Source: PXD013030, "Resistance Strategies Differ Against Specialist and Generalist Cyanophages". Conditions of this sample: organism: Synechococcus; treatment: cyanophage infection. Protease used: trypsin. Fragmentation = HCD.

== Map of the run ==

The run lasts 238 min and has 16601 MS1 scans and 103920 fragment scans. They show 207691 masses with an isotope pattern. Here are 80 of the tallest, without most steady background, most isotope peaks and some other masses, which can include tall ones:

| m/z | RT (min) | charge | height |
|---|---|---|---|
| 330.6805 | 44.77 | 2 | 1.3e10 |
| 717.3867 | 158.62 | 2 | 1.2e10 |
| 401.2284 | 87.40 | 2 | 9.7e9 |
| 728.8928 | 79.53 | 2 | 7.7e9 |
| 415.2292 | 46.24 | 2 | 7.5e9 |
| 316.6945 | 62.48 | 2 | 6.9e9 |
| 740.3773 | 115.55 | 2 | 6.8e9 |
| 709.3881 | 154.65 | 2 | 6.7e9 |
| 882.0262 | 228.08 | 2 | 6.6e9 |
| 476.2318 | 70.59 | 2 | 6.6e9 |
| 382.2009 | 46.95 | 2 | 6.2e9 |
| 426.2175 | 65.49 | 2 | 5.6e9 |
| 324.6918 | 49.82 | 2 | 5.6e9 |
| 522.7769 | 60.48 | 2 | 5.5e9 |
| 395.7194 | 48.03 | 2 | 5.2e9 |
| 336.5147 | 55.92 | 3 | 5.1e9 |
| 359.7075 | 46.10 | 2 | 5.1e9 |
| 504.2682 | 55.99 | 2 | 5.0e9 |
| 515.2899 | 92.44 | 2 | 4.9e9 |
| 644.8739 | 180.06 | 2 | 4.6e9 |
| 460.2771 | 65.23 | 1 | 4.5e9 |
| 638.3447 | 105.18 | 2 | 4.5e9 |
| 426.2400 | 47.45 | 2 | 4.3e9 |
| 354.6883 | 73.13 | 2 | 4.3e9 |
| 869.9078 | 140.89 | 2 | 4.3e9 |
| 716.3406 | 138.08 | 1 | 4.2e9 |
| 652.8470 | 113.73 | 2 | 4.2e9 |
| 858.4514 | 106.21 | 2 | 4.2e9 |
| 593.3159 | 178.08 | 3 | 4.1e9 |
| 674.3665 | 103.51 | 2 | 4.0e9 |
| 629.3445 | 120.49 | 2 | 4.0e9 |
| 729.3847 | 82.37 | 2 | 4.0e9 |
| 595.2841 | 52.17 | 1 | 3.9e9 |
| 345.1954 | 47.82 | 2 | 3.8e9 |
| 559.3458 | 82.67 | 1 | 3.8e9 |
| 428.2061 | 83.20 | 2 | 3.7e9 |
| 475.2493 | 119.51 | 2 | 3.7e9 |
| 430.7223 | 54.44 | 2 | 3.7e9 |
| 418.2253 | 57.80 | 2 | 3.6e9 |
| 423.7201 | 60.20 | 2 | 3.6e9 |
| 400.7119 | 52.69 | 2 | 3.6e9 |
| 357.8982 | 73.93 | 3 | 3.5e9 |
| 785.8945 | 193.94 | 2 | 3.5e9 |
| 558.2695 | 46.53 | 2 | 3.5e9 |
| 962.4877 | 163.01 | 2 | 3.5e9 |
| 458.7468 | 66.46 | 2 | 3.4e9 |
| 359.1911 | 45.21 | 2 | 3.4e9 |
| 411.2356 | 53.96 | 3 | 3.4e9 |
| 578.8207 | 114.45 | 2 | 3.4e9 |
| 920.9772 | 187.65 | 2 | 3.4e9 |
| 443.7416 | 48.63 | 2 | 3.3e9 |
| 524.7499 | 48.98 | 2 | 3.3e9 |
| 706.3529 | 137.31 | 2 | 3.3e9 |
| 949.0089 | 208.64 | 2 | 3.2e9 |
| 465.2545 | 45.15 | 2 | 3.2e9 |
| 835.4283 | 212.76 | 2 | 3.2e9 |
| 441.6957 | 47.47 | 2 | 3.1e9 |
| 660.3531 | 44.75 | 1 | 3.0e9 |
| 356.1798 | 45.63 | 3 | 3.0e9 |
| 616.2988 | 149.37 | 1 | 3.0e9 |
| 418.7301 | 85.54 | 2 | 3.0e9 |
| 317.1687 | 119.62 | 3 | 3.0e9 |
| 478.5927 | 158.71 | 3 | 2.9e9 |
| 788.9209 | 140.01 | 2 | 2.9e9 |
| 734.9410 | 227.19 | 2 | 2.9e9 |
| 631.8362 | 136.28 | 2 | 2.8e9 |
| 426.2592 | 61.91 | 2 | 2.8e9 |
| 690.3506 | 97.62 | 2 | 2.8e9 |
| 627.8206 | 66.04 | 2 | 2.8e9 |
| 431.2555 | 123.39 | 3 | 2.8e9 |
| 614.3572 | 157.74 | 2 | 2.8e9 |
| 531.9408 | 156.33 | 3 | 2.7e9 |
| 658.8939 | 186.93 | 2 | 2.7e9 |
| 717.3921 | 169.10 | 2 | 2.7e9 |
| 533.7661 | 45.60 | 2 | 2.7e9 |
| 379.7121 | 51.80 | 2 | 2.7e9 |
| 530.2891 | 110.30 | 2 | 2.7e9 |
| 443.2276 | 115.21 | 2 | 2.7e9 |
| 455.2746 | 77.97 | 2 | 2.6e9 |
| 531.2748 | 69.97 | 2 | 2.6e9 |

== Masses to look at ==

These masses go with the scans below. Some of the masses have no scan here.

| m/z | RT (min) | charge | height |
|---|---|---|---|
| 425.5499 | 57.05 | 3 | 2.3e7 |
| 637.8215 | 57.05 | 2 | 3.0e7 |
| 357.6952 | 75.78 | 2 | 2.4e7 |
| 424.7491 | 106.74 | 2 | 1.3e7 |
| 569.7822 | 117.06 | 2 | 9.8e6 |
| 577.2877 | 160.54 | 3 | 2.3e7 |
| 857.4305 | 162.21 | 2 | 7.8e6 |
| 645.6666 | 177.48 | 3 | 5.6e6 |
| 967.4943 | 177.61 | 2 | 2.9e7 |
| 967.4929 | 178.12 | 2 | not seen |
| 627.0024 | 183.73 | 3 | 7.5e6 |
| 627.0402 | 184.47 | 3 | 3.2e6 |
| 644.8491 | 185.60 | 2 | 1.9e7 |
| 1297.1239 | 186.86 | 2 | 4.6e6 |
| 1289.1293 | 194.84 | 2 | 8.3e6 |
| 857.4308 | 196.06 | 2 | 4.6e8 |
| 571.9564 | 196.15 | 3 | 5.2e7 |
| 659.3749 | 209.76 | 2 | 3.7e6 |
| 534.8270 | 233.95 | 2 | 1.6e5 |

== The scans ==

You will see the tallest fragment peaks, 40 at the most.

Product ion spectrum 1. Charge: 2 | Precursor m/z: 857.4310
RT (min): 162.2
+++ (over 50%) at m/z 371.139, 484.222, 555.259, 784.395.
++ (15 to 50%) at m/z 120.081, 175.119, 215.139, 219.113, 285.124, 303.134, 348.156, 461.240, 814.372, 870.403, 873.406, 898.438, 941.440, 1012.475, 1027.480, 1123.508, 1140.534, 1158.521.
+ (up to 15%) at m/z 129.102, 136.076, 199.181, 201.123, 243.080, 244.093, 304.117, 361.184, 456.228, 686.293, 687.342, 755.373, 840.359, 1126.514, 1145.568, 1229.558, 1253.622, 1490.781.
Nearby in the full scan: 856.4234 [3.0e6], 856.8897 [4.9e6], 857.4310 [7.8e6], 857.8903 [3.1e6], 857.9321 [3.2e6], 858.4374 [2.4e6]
Top candidate: FAELIQAADNVMTYK (confidence 0.99)
Fragment annotation:
m/z 120.08: imm F
m/z 129.10: y1-H2O
m/z 136.08: imm Y
m/z 219.11: b2
m/z 348.16: b3
m/z 461.24: b4
m/z 755.37: y6
m/z 870.40: y7
m/z 941.44: y8
m/z 1012.48: y9
m/z 1123.51: y10-NH3
m/z 1140.53: y10
m/z 1253.62: y11

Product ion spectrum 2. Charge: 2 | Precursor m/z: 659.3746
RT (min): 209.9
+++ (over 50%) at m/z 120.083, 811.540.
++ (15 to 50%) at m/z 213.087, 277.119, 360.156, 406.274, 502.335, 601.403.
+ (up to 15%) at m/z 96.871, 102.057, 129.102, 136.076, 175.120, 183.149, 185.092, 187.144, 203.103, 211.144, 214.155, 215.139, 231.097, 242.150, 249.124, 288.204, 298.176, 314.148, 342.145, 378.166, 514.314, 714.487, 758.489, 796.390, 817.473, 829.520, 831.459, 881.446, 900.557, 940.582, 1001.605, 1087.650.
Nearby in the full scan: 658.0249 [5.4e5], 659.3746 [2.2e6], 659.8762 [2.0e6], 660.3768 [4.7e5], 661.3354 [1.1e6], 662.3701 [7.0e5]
Top candidate: ETFEPLVTLLR (confidence 0.99)
Fragment annotation:
m/z 102.06: a1
m/z 120.08: imm F
m/z 175.12: y1
m/z 183.15: internal-PL-CO
m/z 187.14: internal-TL-CO
m/z 203.10: a2
m/z 211.14: internal-PL
m/z 213.09: b2-H2O
m/z 215.14: internal-TL
m/z 231.10: b2
m/z 249.12: internal-TF
m/z 277.12: internal-FE
m/z 288.20: y2
m/z 360.16: b3-H2O
m/z 378.17: b3
m/z 406.27: y7++
m/z 502.34: y4
m/z 601.40: y5
m/z 714.49: y6
m/z 811.54: y7
m/z 940.58: y8
m/z 1087.65: y9

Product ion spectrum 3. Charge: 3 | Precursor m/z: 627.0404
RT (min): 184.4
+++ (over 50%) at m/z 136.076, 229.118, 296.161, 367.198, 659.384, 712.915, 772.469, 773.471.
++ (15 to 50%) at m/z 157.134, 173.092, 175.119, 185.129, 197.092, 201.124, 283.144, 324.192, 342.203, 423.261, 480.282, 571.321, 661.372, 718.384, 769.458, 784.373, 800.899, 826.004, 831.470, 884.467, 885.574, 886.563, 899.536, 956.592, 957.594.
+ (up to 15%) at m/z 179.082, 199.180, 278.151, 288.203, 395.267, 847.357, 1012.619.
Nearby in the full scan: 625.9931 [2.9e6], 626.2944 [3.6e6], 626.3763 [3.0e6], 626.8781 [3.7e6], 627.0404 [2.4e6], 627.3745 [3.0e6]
Top candidate: VELLGQNLLSLKGEPLR (confidence 0.99)
Fragment annotation:
m/z 175.12: y1
m/z 201.12: a2
m/z 229.12: b2
m/z 288.20: y2
m/z 324.19: b3-H2O
m/z 342.20: b3
m/z 571.32: y5
m/z 712.92: y13++
m/z 769.46: y14++
m/z 826.00: y15++
m/z 899.54: y8
m/z 1012.62: y9

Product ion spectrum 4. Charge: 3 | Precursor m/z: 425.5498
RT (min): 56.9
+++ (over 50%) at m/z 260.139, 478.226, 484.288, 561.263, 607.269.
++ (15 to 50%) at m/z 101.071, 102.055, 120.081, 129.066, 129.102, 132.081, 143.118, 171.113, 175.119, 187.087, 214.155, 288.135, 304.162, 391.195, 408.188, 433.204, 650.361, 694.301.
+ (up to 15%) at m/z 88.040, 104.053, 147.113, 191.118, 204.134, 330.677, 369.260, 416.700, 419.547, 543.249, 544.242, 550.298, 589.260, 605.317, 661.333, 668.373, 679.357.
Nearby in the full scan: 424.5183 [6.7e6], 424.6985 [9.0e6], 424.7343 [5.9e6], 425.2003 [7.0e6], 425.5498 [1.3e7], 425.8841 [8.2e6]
Top candidate: RLVDPSESSER (confidence 0.99)
Fragment annotation:
m/z 88.04: imm D
m/z 102.06: imm E
m/z 175.12: y1
m/z 304.16: y2
m/z 369.26: b3
m/z 391.20: y3
m/z 419.55: prec-H2O+++
m/z 478.23: y4
m/z 484.29: b4
m/z 589.26: y5-H2O
m/z 607.27: y5
m/z 650.36: b6-H2O
m/z 668.37: b6
m/z 694.30: y6

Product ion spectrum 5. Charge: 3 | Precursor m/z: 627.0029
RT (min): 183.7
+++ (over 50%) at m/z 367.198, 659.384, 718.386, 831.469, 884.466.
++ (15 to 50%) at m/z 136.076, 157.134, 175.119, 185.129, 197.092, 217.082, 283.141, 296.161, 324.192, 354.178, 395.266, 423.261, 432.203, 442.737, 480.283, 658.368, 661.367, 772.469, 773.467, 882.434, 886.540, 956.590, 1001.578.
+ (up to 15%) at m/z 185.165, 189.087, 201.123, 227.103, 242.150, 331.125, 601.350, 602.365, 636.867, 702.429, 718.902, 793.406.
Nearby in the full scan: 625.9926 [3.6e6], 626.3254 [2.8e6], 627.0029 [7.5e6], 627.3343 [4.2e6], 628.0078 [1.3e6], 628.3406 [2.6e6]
Top candidate: SENLYASIDLAASK(cam)LAR (confidence 0.70)
Fragment annotation:
m/z 136.08: imm Y
m/z 175.12: y1
m/z 189.09: a2
m/z 217.08: b2
m/z 331.13: b3
m/z 601.35: y11++
m/z 636.87: y12++
m/z 702.43: y6
m/z 773.47: y7
m/z 886.54: y8
m/z 1001.58: y9

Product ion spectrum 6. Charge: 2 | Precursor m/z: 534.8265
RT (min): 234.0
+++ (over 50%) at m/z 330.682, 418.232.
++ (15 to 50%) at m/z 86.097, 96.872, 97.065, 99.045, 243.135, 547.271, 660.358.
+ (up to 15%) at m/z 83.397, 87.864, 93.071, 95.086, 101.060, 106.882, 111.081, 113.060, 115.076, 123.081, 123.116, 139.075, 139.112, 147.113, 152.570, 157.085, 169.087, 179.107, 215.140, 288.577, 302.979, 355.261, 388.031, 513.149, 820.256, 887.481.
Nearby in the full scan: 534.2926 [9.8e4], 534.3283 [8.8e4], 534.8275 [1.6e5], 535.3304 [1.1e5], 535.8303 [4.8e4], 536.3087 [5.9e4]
Top candidate: no reliable match

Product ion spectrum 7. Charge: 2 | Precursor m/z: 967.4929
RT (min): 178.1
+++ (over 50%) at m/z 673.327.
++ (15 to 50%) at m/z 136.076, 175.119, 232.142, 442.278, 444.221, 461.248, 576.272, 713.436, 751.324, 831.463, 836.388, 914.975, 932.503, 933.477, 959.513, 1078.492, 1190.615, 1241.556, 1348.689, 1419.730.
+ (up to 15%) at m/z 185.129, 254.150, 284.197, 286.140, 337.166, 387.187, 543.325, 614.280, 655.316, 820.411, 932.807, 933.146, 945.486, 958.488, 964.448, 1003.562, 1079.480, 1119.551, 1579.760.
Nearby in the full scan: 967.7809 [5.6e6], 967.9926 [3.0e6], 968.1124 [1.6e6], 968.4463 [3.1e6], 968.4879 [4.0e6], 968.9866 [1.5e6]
Top candidate: LGLAC(cam)AGTSFQDGLTPLGR (confidence 0.99)
Fragment annotation:
m/z 175.12: y1
m/z 232.14: y2
m/z 284.20: b3
m/z 286.14: internal-DGL
m/z 387.19: internal-DGLT
m/z 442.28: y4
m/z 543.33: y5
m/z 713.44: y7
m/z 958.49: prec-H2O++
m/z 1190.62: y11
m/z 1348.69: y13
m/z 1419.73: y14
m/z 1579.76: y15

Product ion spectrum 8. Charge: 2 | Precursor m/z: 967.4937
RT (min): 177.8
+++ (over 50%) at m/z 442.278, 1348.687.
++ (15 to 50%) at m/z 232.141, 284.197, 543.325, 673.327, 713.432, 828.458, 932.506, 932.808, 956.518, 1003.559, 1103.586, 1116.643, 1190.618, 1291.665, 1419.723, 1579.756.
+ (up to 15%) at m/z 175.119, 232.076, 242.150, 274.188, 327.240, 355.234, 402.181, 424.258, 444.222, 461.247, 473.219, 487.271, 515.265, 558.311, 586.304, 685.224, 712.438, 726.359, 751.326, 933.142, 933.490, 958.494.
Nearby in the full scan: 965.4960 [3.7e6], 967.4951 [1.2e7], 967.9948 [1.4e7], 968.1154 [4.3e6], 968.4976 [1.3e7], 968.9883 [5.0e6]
The same precursor as scan 7 and at about the same time. The peaks in common include scan 7's y2, y4, y5, y7, y11, y13, y14 and y15.
Top candidate: LGLAC(cam)AGTSFQDGLTPLGR (confidence 0.99)
Fragment annotation:
m/z 175.12: y1
m/z 232.08: internal-AC(cam)
m/z 232.14: y2
m/z 242.15: internal-GLA
m/z 284.20: b3
m/z 327.24: a4
m/z 355.23: b4
m/z 402.18: internal-GLAC(cam)
m/z 442.28: y4
m/z 487.27: a5
m/z 515.27: b5
m/z 543.33: y5
m/z 558.31: a6
m/z 586.30: b6
m/z 713.43: y7
m/z 726.36: b8-H2O
m/z 828.46: y8
m/z 956.52: y9
m/z 958.49: prec-H2O++
m/z 1103.59: y10
m/z 1190.62: y11
m/z 1291.67: y12
m/z 1348.69: y13
m/z 1419.72: y14
m/z 1579.76: y15

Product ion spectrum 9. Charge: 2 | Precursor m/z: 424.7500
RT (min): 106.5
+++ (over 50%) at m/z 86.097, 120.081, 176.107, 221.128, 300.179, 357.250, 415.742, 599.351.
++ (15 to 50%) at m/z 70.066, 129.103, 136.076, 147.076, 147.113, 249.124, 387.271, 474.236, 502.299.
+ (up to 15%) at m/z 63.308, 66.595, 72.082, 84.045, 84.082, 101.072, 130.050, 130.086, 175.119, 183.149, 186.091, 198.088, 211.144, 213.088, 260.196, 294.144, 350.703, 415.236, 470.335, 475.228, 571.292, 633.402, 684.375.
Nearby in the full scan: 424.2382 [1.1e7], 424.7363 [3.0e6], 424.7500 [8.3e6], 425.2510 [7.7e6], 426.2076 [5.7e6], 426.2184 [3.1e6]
Top candidate: QSYLPLK (confidence 0.99)
Fragment annotation:
m/z 70.07: imm P
m/z 84.05: imm Q-NH3
m/z 84.08: imm K-NH3
m/z 86.10: imm L/I
m/z 101.07: a1
m/z 129.10: y1-H2O
m/z 130.09: y1-NH3
m/z 136.08: imm Y
m/z 147.11: y1
m/z 183.15: internal-LP-CO
m/z 198.09: b2-H2O
m/z 211.14: internal-LP
m/z 260.20: y2
m/z 357.25: y3
m/z 415.74: prec-H2O++
m/z 470.34: y4
m/z 474.24: b4-H2O
m/z 571.29: b5-H2O
m/z 633.40: y5
m/z 684.38: b6-H2O

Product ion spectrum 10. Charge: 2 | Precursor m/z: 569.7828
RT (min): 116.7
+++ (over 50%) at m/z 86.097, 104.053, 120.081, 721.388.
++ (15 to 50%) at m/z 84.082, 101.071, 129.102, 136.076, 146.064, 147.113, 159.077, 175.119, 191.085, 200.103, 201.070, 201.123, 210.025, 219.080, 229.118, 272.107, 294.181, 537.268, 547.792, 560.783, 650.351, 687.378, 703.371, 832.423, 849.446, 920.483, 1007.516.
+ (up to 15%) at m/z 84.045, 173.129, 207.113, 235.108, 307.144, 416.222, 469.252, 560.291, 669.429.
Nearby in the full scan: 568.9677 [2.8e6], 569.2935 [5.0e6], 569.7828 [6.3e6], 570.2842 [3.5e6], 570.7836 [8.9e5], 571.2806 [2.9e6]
Top candidate: MSAQALNEFK (confidence 0.99)
Fragment annotation:
m/z 84.05: imm E-H2O
m/z 84.08: imm K-NH3
m/z 86.10: imm L/I
m/z 101.07: imm Q
m/z 104.05: imm M
m/z 120.08: imm F
m/z 129.10: y1-H2O
m/z 147.11: y1
m/z 159.08: internal-SA
m/z 191.09: a2
m/z 200.10: internal-AQ
m/z 201.07: b2-H2O
m/z 219.08: b2
m/z 272.11: b3-H2O
m/z 294.18: y2
m/z 416.22: y7-H2O++
m/z 537.27: y4
m/z 650.35: y5
m/z 703.37: y6-H2O
m/z 721.39: y6
m/z 832.42: y7-NH3
m/z 849.45: y7
m/z 920.48: y8
m/z 1007.52: y9

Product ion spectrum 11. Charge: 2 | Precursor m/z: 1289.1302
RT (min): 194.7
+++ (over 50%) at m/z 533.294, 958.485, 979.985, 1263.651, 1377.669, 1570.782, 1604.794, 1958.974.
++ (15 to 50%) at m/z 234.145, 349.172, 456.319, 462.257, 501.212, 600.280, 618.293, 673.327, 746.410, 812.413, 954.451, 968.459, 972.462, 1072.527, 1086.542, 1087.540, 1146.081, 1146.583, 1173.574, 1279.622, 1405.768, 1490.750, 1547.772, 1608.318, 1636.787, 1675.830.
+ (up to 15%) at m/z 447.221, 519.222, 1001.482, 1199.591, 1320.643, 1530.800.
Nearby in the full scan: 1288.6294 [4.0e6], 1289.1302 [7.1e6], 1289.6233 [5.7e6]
Top candidate: MAVTGGTPWAGGLGFTNPDNVALDSK selected as M+1 (confidence 0.99)
Fragment annotation:
m/z 234.15: y2
m/z 349.17: y3
m/z 462.26: y4
m/z 533.29: y5
m/z 600.28: b7-H2O
m/z 618.29: b7
m/z 746.41: y7
m/z 954.45: b10-H2O
m/z 958.49: y9
m/z 972.46: b10
m/z 979.99: y19++
m/z 1072.53: y10
m/z 1087.54: y22++
m/z 1173.57: y11
m/z 1199.59: b13
m/z 1279.62: prec-H2O++
m/z 1320.64: y12
m/z 1377.67: y13
m/z 1490.75: y14
m/z 1547.77: y15
m/z 1604.79: y16
m/z 1675.83: y17
m/z 1958.97: y19

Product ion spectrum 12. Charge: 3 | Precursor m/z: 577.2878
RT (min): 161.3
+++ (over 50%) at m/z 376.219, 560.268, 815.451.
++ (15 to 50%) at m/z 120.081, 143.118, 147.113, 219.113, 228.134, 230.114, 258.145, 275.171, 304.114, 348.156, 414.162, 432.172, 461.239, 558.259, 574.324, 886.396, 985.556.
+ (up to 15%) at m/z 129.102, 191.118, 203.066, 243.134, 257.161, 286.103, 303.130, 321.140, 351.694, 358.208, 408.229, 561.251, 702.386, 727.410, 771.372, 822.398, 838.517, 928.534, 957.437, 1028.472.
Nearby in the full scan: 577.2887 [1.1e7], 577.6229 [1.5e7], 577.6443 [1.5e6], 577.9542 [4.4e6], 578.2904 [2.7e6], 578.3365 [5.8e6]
Against scan 1, the neutral mass is about 15.99 Da heavier. Recurring here: that scan's b2, b3 and b4. Moved by the same mass: that scan's y6 to 771.37, y7 to 886.40, y8 to 957.44, y9 to 1028.47.
Top candidate: FAELIQAADNVM(ox)TYK (confidence 0.99)
Fragment annotation:
m/z 120.08: imm F
m/z 129.10: y1-H2O
m/z 147.11: y1
m/z 191.12: a2
m/z 219.11: b2
m/z 348.16: b3
m/z 461.24: b4
m/z 558.26: y4
m/z 574.32: b5
m/z 702.39: b6
m/z 771.37: y6
m/z 822.40: y7-CH4SO
m/z 886.40: y7
m/z 957.44: y8
m/z 1028.47: y9

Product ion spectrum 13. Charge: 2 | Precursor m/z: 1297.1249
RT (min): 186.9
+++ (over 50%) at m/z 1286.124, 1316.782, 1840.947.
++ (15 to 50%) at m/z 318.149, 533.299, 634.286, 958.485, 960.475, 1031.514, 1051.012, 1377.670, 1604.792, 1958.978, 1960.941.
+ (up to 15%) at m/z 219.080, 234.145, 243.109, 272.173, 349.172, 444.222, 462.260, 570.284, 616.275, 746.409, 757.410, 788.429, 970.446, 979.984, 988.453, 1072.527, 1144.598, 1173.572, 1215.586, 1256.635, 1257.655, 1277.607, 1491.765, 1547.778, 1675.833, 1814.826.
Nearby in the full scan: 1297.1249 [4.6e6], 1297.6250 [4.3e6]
Top candidate: M(ox)AVTGGTPWAGGLGFTNPDNVALDSK selected as M+1 (confidence 0.99)
Fragment annotation:
m/z 219.08: b2
m/z 234.15: y2
m/z 318.15: b3
m/z 349.17: y3
m/z 462.26: y4
m/z 533.30: y5
m/z 616.28: b7-H2O
m/z 634.29: b7
m/z 746.41: y7
m/z 958.49: y9
m/z 970.45: b10-H2O
m/z 979.98: y19++
m/z 988.45: b10
m/z 1072.53: y10
m/z 1173.57: y11
m/z 1215.59: b13
m/z 1377.67: y13
m/z 1547.78: y15
m/z 1604.79: y16
m/z 1675.83: y17
m/z 1958.98: y19

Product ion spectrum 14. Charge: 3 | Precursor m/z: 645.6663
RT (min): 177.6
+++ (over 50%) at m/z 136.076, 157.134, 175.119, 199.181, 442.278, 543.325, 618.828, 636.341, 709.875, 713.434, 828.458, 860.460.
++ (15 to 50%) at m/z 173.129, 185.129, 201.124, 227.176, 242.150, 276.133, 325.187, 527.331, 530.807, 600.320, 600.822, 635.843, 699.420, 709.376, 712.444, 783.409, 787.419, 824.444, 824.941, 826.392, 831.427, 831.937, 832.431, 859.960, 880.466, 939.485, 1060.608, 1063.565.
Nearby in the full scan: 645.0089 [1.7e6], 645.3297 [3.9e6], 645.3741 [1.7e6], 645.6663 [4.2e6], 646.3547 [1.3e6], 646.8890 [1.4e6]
Top candidate: LGLAC(cam)AGTSFQDGLTPLGR selected as M+1 (confidence 0.90)
Fragment annotation:
m/z 175.12: y1
m/z 242.15: internal-GLA
m/z 442.28: y4
m/z 543.33: y5
m/z 713.43: y7
m/z 828.46: y8
m/z 939.49: y9-NH3

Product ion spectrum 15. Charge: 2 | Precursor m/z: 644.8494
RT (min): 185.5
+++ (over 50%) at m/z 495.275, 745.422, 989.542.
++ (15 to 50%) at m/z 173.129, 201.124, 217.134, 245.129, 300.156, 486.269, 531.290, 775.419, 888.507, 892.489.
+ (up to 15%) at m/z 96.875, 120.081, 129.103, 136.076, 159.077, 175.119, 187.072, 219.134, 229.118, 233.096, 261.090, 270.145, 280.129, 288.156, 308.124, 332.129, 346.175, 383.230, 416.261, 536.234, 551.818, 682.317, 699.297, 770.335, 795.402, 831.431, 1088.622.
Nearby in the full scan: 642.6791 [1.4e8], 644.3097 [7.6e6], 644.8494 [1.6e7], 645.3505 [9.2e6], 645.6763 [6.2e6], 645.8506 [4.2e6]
Top candidate: ADLPFTLDQLR (confidence 0.99)
Fragment annotation:
m/z 120.08: imm F
m/z 159.08: a2
m/z 175.12: y1
m/z 187.07: b2
m/z 201.12: internal-DL-CO
m/z 217.13: internal-PF-CO
m/z 229.12: internal-DL
m/z 245.13: internal-PF
m/z 300.16: b3
m/z 346.18: internal-PFT
m/z 416.26: y3
m/z 486.27: y8-H2O++
m/z 495.28: y8++
m/z 531.29: y4
m/z 551.82: y9++
m/z 745.42: y6
m/z 892.49: y7
m/z 989.54: y8

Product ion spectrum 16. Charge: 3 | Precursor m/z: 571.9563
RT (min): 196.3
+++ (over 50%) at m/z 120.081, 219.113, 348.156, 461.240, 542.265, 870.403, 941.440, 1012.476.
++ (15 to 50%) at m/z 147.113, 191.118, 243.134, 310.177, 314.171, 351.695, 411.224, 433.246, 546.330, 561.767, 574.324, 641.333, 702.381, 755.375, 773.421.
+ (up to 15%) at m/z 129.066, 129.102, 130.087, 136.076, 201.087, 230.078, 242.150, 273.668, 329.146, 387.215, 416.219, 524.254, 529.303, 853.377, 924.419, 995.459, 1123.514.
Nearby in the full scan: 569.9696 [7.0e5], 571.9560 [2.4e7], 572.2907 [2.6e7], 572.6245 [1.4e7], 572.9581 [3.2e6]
Same neutral mass as scan 1, in a different charge state, but 34 min later. Shared peaks include that scan's b2, b3, b4, y6, y7, y8 and y9.
Top candidate: FAELIQAADNVMTYK (confidence 0.99)
Fragment annotation:
m/z 120.08: imm F
m/z 129.10: y1-H2O
m/z 130.09: y1-NH3
m/z 136.08: imm Y
m/z 147.11: y1
m/z 191.12: a2
m/z 201.09: internal-AE
m/z 219.11: b2
m/z 230.08: internal-DN
m/z 242.15: internal-IQ
m/z 243.13: internal-EL
m/z 310.18: y2
m/z 314.17: internal-AEL
m/z 329.15: internal-DNV
m/z 348.16: b3
m/z 411.22: y3
m/z 433.25: a4
m/z 461.24: b4
m/z 524.25: y4-H2O
m/z 542.27: y4
m/z 546.33: a5
m/z 561.77: y10-H2O++
m/z 574.32: b5
m/z 641.33: y5
m/z 702.38: b6
m/z 755.38: y6
m/z 773.42: b7
m/z 853.38: y7-NH3
m/z 870.40: y7
m/z 924.42: y8-NH3
m/z 941.44: y8
m/z 995.46: y9-NH3
m/z 1012.48: y9
m/z 1123.51: y10-NH3

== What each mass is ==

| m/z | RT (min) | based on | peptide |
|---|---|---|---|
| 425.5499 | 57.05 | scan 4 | RLVDPSESSER |
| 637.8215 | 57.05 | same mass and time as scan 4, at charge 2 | RLVDPSESSER |
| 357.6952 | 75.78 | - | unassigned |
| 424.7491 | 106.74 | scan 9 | QSYLPLK |
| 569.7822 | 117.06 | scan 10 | MSAQALNEFK |
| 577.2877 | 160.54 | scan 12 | FAELIQAADNVM(ox)TYK |
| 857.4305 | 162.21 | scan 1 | FAELIQAADNVMTYK |
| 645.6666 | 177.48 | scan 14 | LGLAC(cam)AGTSFQDGLTPLGR selected as M+1 |
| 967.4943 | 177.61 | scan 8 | LGLAC(cam)AGTSFQDGLTPLGR |
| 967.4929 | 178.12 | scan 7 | LGLAC(cam)AGTSFQDGLTPLGR |
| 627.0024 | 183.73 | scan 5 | SENLYASIDLAASK(cam)LAR (uncertain) |
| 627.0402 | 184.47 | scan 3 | VELLGQNLLSLKGEPLR |
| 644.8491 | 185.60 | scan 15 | ADLPFTLDQLR |
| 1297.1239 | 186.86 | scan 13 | M(ox)AVTGGTPWAGGLGFTNPDNVALDSK selected as M+1 |
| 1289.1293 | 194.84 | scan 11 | MAVTGGTPWAGGLGFTNPDNVALDSK selected as M+1 |
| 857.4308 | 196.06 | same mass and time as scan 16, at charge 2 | FAELIQAADNVMTYK |
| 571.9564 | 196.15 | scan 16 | FAELIQAADNVMTYK |
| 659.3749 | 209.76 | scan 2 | ETFEPLVTLLR |
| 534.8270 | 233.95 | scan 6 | unassigned |